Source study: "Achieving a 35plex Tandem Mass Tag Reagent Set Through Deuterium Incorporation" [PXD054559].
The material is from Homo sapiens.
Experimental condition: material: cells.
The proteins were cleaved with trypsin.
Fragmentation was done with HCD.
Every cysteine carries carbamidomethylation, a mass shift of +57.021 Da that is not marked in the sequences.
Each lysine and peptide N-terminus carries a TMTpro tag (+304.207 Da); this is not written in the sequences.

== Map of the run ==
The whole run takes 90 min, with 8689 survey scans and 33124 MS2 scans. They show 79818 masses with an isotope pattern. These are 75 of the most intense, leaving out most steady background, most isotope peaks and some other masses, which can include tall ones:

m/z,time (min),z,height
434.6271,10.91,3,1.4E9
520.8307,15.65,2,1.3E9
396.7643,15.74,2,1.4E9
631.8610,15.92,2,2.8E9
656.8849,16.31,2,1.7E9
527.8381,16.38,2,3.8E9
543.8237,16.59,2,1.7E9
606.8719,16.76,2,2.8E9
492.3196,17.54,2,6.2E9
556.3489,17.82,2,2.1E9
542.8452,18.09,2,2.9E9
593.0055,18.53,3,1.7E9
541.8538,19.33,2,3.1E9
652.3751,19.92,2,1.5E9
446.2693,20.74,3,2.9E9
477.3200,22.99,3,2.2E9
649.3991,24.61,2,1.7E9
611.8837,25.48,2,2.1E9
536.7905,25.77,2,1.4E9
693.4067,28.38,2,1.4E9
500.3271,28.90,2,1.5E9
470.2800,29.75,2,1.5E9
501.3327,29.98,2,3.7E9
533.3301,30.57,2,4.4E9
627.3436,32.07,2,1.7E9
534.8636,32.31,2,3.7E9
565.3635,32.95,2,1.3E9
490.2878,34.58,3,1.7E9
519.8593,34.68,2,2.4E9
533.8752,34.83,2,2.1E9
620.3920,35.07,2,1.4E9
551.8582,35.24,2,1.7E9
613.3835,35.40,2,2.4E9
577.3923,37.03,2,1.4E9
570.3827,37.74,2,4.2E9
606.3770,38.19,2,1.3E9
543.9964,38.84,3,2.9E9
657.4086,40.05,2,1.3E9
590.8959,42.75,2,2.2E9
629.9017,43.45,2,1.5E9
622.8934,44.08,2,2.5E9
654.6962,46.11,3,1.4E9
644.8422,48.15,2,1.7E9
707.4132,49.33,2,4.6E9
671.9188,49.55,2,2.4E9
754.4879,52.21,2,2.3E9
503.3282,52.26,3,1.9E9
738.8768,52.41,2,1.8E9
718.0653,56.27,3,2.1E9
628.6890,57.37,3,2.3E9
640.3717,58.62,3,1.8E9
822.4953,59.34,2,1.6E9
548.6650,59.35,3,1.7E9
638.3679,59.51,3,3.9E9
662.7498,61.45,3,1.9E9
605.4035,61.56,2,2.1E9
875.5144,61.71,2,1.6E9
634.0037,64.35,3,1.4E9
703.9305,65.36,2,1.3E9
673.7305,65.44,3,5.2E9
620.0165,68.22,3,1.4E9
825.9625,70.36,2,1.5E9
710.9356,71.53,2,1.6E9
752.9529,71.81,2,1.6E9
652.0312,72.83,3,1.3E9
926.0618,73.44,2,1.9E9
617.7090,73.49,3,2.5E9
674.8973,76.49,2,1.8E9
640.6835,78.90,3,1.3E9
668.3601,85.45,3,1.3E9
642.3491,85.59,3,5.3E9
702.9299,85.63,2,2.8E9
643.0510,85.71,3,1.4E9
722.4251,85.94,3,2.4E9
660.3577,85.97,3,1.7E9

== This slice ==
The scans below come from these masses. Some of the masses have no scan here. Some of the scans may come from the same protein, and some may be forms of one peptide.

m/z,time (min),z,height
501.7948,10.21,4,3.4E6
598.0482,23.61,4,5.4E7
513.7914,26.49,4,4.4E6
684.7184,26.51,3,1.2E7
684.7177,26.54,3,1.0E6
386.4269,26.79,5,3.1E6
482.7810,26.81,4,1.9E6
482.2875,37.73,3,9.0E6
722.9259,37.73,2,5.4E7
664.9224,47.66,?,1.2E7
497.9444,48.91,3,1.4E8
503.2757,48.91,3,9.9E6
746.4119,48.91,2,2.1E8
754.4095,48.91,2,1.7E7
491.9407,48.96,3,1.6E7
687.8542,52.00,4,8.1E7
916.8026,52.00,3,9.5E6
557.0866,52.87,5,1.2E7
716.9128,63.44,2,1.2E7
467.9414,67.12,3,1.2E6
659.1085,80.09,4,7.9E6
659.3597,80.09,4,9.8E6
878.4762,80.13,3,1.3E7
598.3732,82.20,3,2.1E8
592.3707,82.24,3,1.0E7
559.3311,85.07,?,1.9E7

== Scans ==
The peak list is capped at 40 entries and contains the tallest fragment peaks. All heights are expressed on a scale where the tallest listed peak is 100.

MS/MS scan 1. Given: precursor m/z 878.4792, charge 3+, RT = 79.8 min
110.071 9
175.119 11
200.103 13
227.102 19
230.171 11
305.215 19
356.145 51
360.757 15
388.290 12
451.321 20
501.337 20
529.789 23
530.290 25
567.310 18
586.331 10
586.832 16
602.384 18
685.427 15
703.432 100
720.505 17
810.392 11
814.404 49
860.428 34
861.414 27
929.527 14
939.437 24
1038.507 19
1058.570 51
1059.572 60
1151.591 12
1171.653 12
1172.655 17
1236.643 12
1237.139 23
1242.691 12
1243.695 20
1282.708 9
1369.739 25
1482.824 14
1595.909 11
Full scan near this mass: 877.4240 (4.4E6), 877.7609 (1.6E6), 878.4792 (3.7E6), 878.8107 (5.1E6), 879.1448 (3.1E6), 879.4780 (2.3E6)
Rank 1: FDGGEEVLISGEFNDLRK
Confidence: 0.99
From: 2,4-dienoyl-CoA reductase [(3E)-enoyl-CoA-producing], mitochondrial (DECR1, Q16698)
Peak identities:
cleaved tag: 305.22
y3++: 360.76
y1: 451.32
b2: 567.31
y3: 720.51
b5: 810.39
b6: 939.44
b7: 1038.51
b8: 1151.59
y8: 1282.71
y9: 1369.74
y10: 1482.82
y11: 1595.91

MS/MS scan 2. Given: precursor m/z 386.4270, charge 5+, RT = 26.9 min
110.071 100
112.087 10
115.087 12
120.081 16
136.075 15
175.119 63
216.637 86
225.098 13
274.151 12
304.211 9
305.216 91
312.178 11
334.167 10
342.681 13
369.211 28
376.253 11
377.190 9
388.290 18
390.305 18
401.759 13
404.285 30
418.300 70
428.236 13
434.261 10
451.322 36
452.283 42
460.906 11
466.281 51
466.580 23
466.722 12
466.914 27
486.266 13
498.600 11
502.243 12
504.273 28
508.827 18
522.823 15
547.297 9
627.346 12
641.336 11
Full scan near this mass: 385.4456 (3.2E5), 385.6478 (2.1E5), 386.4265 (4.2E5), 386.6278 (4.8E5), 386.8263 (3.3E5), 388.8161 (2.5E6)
Rank 1: LIDREIISHDTRR
Confidence: 0.99
From: NADH-cytochrome b5 reductase 3 (CYB5R3, P00387)
Peak identities:
immonium H: 110.07
immonium R-NH3: 112.09
y1: 175.12
y3++: 216.64
internal SH: 225.10
y4++: 274.15
cleaved tag: 305.22
y5-NH3++: 334.17
y5++: 342.68
y6-H2O++: 377.19
a1: 390.31
b4++: 401.76
b1: 418.30
y10+++: 428.24
b5++: 466.28
y11+++: 466.58
y11+++ iso1: 466.91
y12+++: 504.27
b6++: 522.82
y4: 547.30

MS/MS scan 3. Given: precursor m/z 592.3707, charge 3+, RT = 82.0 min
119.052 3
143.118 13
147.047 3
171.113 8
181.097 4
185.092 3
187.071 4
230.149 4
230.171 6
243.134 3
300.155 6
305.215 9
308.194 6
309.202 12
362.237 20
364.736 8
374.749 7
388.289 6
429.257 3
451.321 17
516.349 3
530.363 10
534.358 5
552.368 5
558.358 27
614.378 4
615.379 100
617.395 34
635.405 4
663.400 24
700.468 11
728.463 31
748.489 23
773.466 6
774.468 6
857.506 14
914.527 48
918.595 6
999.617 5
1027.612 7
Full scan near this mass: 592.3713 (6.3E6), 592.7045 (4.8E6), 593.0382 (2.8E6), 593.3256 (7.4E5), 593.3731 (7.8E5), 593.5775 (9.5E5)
Rank 1: GPVGLEGLLT(-h2o)TK
Confidence: 0.50
Alternatives: GPVGLEGLLTT(-h2o)K [0.40]
Too few site-determining ions to place the modification firmly.
From: Delta-1-pyrroline-5-carboxylate synthase (ALDH18A1, P54886)
Peak identities (top candidate):
internal GL-CO: 143.12
internal GL: 171.11
internal T(-h2o)T: 185.09
internal EG: 187.07
internal LE: 243.13
internal GLE: 300.16
cleaved tag: 305.22
y3-H2O++: 309.20
b1: 362.24
y4++: 374.75
y1: 451.32
a3: 530.36
y2-H2O: 534.36
y2: 552.37
b3: 558.36
b4: 615.38
y3-H2O: 617.40
y3: 635.41
a5: 700.47
b5: 728.46
y4: 748.49
b6: 857.51
b7: 914.53
y6: 918.60
a8: 999.62
b8: 1027.61

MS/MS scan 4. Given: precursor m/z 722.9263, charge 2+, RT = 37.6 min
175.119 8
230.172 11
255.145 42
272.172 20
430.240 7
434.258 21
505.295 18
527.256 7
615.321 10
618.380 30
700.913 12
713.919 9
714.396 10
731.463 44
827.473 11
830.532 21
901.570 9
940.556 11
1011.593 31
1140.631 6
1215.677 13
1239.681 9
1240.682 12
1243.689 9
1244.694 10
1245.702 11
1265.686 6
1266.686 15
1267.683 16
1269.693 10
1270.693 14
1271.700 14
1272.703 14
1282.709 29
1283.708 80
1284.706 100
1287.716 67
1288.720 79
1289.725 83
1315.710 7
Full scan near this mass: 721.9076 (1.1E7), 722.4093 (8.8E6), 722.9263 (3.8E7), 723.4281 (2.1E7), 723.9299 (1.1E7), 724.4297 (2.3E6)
Rank 1: EALLVANGTPR
Confidence: 0.99
From: Aldehyde dehydrogenase family 16 member A1 (ALDH16A1, Q8IZ83)
Peak identities:
y1: 175.12
y2-NH3: 255.15
y2: 272.17
y4: 430.24
b1: 434.26
b2: 505.30
y5-NH3: 527.26
y6: 615.32
b3: 618.38
prec-H2O++: 713.92
y7: 714.40
b4: 731.46
y8: 827.47
b5: 830.53
b6: 901.57
y9: 940.56
y10: 1011.59

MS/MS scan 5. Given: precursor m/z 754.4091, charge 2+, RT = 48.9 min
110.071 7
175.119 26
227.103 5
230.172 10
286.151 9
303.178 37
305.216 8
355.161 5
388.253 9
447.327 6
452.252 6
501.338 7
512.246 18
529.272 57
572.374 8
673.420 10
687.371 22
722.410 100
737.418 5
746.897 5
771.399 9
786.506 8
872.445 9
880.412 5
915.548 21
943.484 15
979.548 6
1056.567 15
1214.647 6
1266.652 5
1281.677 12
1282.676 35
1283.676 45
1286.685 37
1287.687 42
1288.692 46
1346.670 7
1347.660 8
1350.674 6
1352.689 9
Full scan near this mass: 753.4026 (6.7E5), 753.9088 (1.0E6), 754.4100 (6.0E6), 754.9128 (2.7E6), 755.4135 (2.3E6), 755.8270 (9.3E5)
Rank 1: M(ox)LATLEPEQR
Confidence: 0.99
From: Delta-1-pyrroline-5-carboxylate synthase (ALDH18A1, P54886)
Peak identities:
y1: 175.12
y2-NH3: 286.15
y2: 303.18
cleaved tag: 305.22
internal PEQ: 355.16
b1: 452.25
b2-CH4SO: 501.34
y4-NH3: 512.25
y4: 529.27
b3-CH4SO: 572.37
b4-CH4SO: 673.42
prec-CH4SO++: 722.41
b4: 737.42
y6: 771.40
b5-CH4SO: 786.51
y7: 872.45
b6-CH4SO: 915.55
y8: 943.48
b6: 979.55
y9: 1056.57

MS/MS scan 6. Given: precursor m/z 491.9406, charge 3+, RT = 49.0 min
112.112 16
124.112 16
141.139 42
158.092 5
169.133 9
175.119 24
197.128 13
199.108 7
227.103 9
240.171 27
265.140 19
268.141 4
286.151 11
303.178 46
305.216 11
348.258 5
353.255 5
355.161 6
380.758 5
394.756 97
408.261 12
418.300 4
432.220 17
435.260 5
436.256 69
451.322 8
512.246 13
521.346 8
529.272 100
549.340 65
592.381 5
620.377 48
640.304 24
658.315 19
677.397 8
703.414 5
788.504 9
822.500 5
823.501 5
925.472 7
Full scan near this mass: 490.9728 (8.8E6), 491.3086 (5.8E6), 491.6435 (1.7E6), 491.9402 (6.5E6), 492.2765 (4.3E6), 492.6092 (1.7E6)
Compared with scan 5, this peptide measures about 34.00 Da lighter. Shared peaks include scan 5's y1, y2 and y4. Moved by the same mass: that scan's b4 to 703.41.
Rank 1: MLAT(-h2o)LEPEQR
Confidence: 0.85
Alternatives: other [0.15]
From: Delta-1-pyrroline-5-carboxylate synthase (ALDH18A1, P54886)
Peak identities:
y1-NH3: 158.09
internal T(-h2o)L-CO: 169.13
y1: 175.12
internal T(-h2o)L: 197.13
internal EP-CO: 199.11
internal EP: 227.10
y4++: 265.14
y2-NH3: 286.15
y2: 303.18
cleaved tag: 305.22
internal PEQ: 355.16
a1: 408.26
y3: 432.22
b1: 436.26
y4-NH3: 512.25
a2: 521.35
y4: 529.27
b2: 549.34
a3: 592.38
b3: 620.38
y5-H2O: 640.30
y5: 658.32
b4: 703.41
y8: 925.47

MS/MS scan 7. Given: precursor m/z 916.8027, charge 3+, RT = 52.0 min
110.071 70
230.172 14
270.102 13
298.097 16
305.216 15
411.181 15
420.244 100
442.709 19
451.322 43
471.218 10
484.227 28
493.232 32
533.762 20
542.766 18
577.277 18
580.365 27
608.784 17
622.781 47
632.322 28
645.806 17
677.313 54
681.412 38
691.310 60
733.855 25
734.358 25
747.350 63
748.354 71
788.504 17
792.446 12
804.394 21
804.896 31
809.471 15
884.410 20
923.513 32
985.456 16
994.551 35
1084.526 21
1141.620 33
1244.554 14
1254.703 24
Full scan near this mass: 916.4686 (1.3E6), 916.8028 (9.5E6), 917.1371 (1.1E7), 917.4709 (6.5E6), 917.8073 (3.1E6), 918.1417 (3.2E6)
Rank 1: DPDDHTVCHLLFANQTEK
Confidence: 0.99
From: NADH-cytochrome b5 reductase 3 (CYB5R3, P00387)
Peak identities:
immonium H: 110.07
internal CH-CO: 270.10
internal CH: 298.10
cleaved tag: 305.22
internal CHL: 411.18
b1: 420.24
b5++: 442.71
y1: 451.32
b6-H2O++: 484.23
b6++: 493.23
b7-H2O++: 533.76
b7++: 542.77
y2: 580.37
b8++: 622.78
b3: 632.32
y3: 681.41
b9++: 691.31
b4: 747.35
y4-NH3: 792.45
b11++: 804.39
b11++ iso1: 804.90
y4: 809.47
b5: 884.41
y5: 923.51
b6: 985.46
y6: 994.55
b7: 1084.53
y7: 1141.62
b8: 1244.55
y8: 1254.70

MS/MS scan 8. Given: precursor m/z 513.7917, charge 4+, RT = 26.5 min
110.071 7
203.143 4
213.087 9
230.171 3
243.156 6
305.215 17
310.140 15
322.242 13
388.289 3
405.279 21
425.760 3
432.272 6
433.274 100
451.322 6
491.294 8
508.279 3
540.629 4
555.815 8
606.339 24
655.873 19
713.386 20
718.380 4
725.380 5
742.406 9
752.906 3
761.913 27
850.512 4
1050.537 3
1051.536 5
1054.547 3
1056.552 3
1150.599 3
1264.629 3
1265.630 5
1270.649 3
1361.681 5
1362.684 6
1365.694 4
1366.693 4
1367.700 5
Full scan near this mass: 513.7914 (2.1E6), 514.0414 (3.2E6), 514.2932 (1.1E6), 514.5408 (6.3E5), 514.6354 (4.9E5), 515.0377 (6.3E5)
Rank 1: QPPDVTENPYRK
Confidence: 0.99
From: CWF19-like protein 1 (CWF19L1, Q69YN2)
Peak identities:
y2+++: 203.14
internal PD: 213.09
cleaved tag: 305.22
internal PPD: 310.14
a1: 405.28
y4-NH3++: 425.76
b1: 433.27
y1: 451.32
y5++: 491.29
y10+++: 508.28
y11+++: 540.63
y6++: 555.82
y7++: 606.34
y8++: 655.87
y9++: 713.39
b4-NH3: 725.38
b4: 742.41
y10-H2O++: 752.91
y10++: 761.91
y4-NH3: 850.51
b7-NH3: 1054.55
b9-NH3: 1265.63

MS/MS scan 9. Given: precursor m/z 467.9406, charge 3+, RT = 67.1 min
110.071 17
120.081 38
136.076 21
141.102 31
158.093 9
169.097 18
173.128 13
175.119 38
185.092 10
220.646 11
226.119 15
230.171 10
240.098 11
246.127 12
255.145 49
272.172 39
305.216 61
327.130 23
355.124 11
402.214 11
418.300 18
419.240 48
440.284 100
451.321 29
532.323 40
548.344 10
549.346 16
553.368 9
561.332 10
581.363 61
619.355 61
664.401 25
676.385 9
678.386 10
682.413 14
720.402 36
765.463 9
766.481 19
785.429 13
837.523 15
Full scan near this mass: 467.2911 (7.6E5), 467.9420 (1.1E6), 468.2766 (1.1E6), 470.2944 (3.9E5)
Rank 1: YLTTSLFPR
Confidence: 0.98
From: Vacuolar fusion protein CCZ1 homolog (CCZ1, P86791)
Peak identities:
immonium F: 120.08
immonium Y: 136.08
y1-NH3: 158.09
y1: 175.12
y2-NH3: 255.15
y2: 272.17
cleaved tag: 305.22
y3-NH3: 402.21
y3: 419.24
a1: 440.28
y4: 532.32
a2: 553.37
b2: 581.36
y5: 619.36
b3-H2O: 664.40
b3: 682.41
y6: 720.40

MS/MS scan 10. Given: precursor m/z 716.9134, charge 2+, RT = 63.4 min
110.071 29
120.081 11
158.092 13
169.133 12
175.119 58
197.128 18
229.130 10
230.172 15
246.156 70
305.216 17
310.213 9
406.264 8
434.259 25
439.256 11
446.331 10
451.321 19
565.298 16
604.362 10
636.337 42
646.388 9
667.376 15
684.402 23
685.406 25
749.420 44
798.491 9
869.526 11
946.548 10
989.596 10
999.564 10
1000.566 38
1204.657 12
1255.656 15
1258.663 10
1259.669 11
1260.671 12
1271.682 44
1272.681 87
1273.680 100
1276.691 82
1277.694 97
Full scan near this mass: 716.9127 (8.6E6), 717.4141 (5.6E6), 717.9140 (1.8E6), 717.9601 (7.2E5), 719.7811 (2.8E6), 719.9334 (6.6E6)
Rank 1: EMAIPVLEAR
Confidence: 0.99
From: Delta-1-pyrroline-5-carboxylate synthase (ALDH18A1, P54886)
Peak identities:
y1-NH3: 158.09
y1: 175.12
y2-NH3: 229.13
y2: 246.16
cleaved tag: 305.22
internal IPV: 310.21
a1: 406.26
b1: 434.26
internal PVLE: 439.26
b2: 565.30
b3: 636.34
y6-NH3: 667.38
y6: 684.40
b4: 749.42
y9: 999.56

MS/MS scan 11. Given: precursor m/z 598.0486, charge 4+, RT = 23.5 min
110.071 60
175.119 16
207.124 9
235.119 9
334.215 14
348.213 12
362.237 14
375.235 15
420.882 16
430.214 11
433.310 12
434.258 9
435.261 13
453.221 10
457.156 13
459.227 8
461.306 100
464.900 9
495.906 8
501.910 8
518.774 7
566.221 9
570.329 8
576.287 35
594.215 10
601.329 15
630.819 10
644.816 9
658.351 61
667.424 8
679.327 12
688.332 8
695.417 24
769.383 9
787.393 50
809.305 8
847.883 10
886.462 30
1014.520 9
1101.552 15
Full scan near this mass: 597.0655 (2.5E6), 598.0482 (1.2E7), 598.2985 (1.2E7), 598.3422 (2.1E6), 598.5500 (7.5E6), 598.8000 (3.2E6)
Rank 1: GVPHPEDDHSQVEGPESLR
Confidence: 0.99
From: Pyridoxal-dependent decarboxylase domain-containing protein 1 (PDXDC1, Q6P996)
Peak identities:
immonium H: 110.07
y1: 175.12
internal PH-CO: 207.12
internal PH: 235.12
b4++: 348.21
b1: 362.24
y3: 375.24
b9+++: 430.21
a2: 433.31
internal PEDD: 457.16
b10+++: 459.23
b2: 461.31
b11+++: 501.91
b7++: 518.77
b8++: 576.29
internal PEDDH: 594.22
y5: 601.33
b9++: 644.82
y6: 658.35
a4: 667.42
b10-H2O++: 679.33
b10++: 688.33
b4: 695.42
y7-H2O: 769.38
y7: 787.39
y15++: 847.88
y8: 886.46
y9: 1014.52
y10: 1101.55

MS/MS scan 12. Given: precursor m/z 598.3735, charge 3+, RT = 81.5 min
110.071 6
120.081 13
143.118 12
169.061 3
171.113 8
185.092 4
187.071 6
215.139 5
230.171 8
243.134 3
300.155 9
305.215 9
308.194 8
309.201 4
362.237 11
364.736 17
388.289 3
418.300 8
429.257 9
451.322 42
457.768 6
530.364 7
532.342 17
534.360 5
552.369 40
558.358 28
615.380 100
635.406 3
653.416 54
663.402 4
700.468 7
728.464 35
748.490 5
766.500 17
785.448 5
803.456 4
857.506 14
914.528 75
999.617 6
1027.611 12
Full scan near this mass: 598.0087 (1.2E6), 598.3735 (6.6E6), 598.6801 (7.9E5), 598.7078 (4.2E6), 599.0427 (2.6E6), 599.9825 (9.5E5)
Rank 1: GPVGLEGLLTTK
Confidence: 0.99
From: Delta-1-pyrroline-5-carboxylate synthase (ALDH18A1, P54886)
Peak identities:
internal GL-CO: 143.12
internal EG-H2O: 169.06
internal GL: 171.11
internal EG: 187.07
internal LT: 215.14
internal LE: 243.13
internal GLE: 300.16
cleaved tag: 305.22
b1: 362.24
y1: 451.32
a3: 530.36
y2-H2O: 534.36
y2: 552.37
b3: 558.36
b4: 615.38
y3-H2O: 635.41
y3: 653.42
a5: 700.47
b5: 728.46
y4-H2O: 748.49
y4: 766.50
b6: 857.51
b7: 914.53
a8: 999.62
b8: 1027.61

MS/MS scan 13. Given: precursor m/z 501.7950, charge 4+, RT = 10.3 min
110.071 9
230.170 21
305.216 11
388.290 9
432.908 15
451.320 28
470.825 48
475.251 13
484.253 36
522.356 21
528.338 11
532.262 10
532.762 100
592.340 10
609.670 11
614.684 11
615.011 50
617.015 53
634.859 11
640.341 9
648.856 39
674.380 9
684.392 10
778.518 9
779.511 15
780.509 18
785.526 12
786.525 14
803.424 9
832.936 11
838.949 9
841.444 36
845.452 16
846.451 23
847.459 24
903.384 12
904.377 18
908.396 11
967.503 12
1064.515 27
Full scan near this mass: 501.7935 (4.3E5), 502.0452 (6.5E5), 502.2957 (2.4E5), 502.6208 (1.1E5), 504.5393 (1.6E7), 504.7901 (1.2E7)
Rank 1: RTEEEN(deam)GKK
Confidence: 0.55
Alternatives: other [0.45]
From: Pyridoxal-dependent decarboxylase domain-containing protein 1 (PDXDC1, Q6P996) (or a close relative), if the peptide is right
Peak identities:
cleaved tag: 305.22
y1: 451.32
y3++: 470.83
b5++: 475.25
y4++: 528.34
b6++: 532.76
b3-NH3: 674.38
b4-NH3: 803.42
b6: 1064.52

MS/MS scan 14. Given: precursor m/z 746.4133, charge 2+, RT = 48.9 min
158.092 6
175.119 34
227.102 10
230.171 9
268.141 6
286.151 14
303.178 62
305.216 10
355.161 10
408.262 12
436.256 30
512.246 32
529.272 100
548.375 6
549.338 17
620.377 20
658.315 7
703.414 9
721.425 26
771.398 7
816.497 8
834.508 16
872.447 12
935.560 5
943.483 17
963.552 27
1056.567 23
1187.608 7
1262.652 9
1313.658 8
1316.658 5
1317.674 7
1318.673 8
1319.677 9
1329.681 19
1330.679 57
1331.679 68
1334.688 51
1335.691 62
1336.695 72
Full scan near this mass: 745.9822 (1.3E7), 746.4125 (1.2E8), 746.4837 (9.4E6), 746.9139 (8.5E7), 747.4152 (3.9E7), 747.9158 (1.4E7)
Relative to scan 5, the neutral mass is about 15.99 Da lighter. Recurring here: scan 5's y1, y2, y4, y6, y7, y8 and y9. Moved by the same mass: that scan's b1 to 436.26, b4 to 721.43, b6 to 963.55.
Rank 1: MLATLEPEQR
Confidence: 0.99
From: Delta-1-pyrroline-5-carboxylate synthase (ALDH18A1, P54886)
Peak identities:
y1-NH3: 158.09
y1: 175.12
internal EP: 227.10
y2-NH3: 286.15
y2: 303.18
cleaved tag: 305.22
internal PEQ: 355.16
a1: 408.26
b1: 436.26
y4-NH3: 512.25
y4: 529.27
b2: 549.34
b3: 620.38
y5: 658.32
b4-H2O: 703.41
b4: 721.43
y6: 771.40
b5-H2O: 816.50
b5: 834.51
y7: 872.45
a6: 935.56
y8: 943.48
b6: 963.55
y9: 1056.57

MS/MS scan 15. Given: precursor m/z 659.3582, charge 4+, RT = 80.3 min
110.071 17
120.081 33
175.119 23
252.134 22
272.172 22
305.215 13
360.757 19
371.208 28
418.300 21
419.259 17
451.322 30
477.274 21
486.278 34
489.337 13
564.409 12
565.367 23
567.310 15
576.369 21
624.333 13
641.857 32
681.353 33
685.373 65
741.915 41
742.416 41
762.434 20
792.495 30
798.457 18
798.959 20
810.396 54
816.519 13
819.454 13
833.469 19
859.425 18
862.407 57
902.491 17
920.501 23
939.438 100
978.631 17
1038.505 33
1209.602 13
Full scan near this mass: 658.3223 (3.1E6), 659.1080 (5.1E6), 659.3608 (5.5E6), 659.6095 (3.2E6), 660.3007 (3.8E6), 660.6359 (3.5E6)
Rank 1: FDGGEEVLISGEFNDLRK with an M+1 precursor
Confidence: 0.99
From: 2,4-dienoyl-CoA reductase [(3E)-enoyl-CoA-producing], mitochondrial (DECR1, Q16698)
Peak identities:
immonium F: 120.08
cleaved tag: 305.22
y3++: 360.76
y1: 451.32
b2: 567.31
b3: 624.33
y8++: 641.86
b4: 681.35
y9++: 685.37
y10++: 741.92
y10++ iso1: 742.42
y11++: 798.46
y11++ iso1: 798.96
b5: 810.40
b6: 939.44
b7: 1038.51

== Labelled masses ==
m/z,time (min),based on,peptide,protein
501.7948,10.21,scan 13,RTEEEN(deam)GKK (uncertain),"PDXDC1 (or a close relative), if the peptide is right"
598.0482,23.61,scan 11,GVPHPEDDHSQVEGPESLR,PDXDC1
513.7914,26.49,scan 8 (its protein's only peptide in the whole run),QPPDVTENPYRK,CWF19L1 (rests on one peptide)
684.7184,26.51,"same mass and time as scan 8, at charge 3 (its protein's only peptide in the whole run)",QPPDVTENPYRK,CWF19L1 (rests on one peptide)
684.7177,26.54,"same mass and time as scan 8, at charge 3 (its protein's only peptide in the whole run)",QPPDVTENPYRK,CWF19L1 (rests on one peptide)
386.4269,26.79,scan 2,LIDREIISHDTRR,CYB5R3
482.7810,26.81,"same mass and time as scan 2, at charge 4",LIDREIISHDTRR,CYB5R3
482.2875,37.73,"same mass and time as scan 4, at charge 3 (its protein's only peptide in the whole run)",EALLVANGTPR,ALDH16A1 (rests on one peptide)
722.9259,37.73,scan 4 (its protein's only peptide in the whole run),EALLVANGTPR,ALDH16A1 (rests on one peptide)
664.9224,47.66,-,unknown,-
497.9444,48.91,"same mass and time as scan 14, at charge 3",MLATLEPEQR,ALDH18A1
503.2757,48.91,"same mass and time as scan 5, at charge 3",M(ox)LATLEPEQR,ALDH18A1
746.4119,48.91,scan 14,MLATLEPEQR,ALDH18A1
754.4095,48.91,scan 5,M(ox)LATLEPEQR,ALDH18A1
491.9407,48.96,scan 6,MLAT(-h2o)LEPEQR,ALDH18A1
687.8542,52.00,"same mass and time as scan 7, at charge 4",DPDDHTVCHLLFANQTEK,CYB5R3
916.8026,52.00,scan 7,DPDDHTVCHLLFANQTEK,CYB5R3
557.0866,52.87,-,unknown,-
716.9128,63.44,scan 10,EMAIPVLEAR,ALDH18A1
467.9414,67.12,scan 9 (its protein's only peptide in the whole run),YLTTSLFPR,CCZ1 (rests on one peptide)
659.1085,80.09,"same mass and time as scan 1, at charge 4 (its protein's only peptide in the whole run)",FDGGEEVLISGEFNDLRK,DECR1 (rests on one peptide)
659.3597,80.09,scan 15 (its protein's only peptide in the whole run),FDGGEEVLISGEFNDLRK with an M+1 precursor,DECR1 (rests on one peptide)
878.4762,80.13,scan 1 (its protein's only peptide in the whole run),FDGGEEVLISGEFNDLRK,DECR1 (rests on one peptide)
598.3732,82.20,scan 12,GPVGLEGLLTTK,ALDH18A1
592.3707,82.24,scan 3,GPVGLEGLLT(-h2o)TK (site uncertain),ALDH18A1
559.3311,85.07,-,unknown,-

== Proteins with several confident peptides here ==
- Scans 2 and 7: 2 peptides of NADH-cytochrome b5 reductase 3 (CYB5R3, P00387). These scans cover residues 47-59 and 197-214 of its 301 residues.
- Scans 3, 5, 6, 10, 12 and 14: 3 peptides of Delta-1-pyrroline-5-carboxylate synthase (ALDH18A1, P54886). These scans cover residues 150-159, 376-385 and 750-761 of its 795 residues.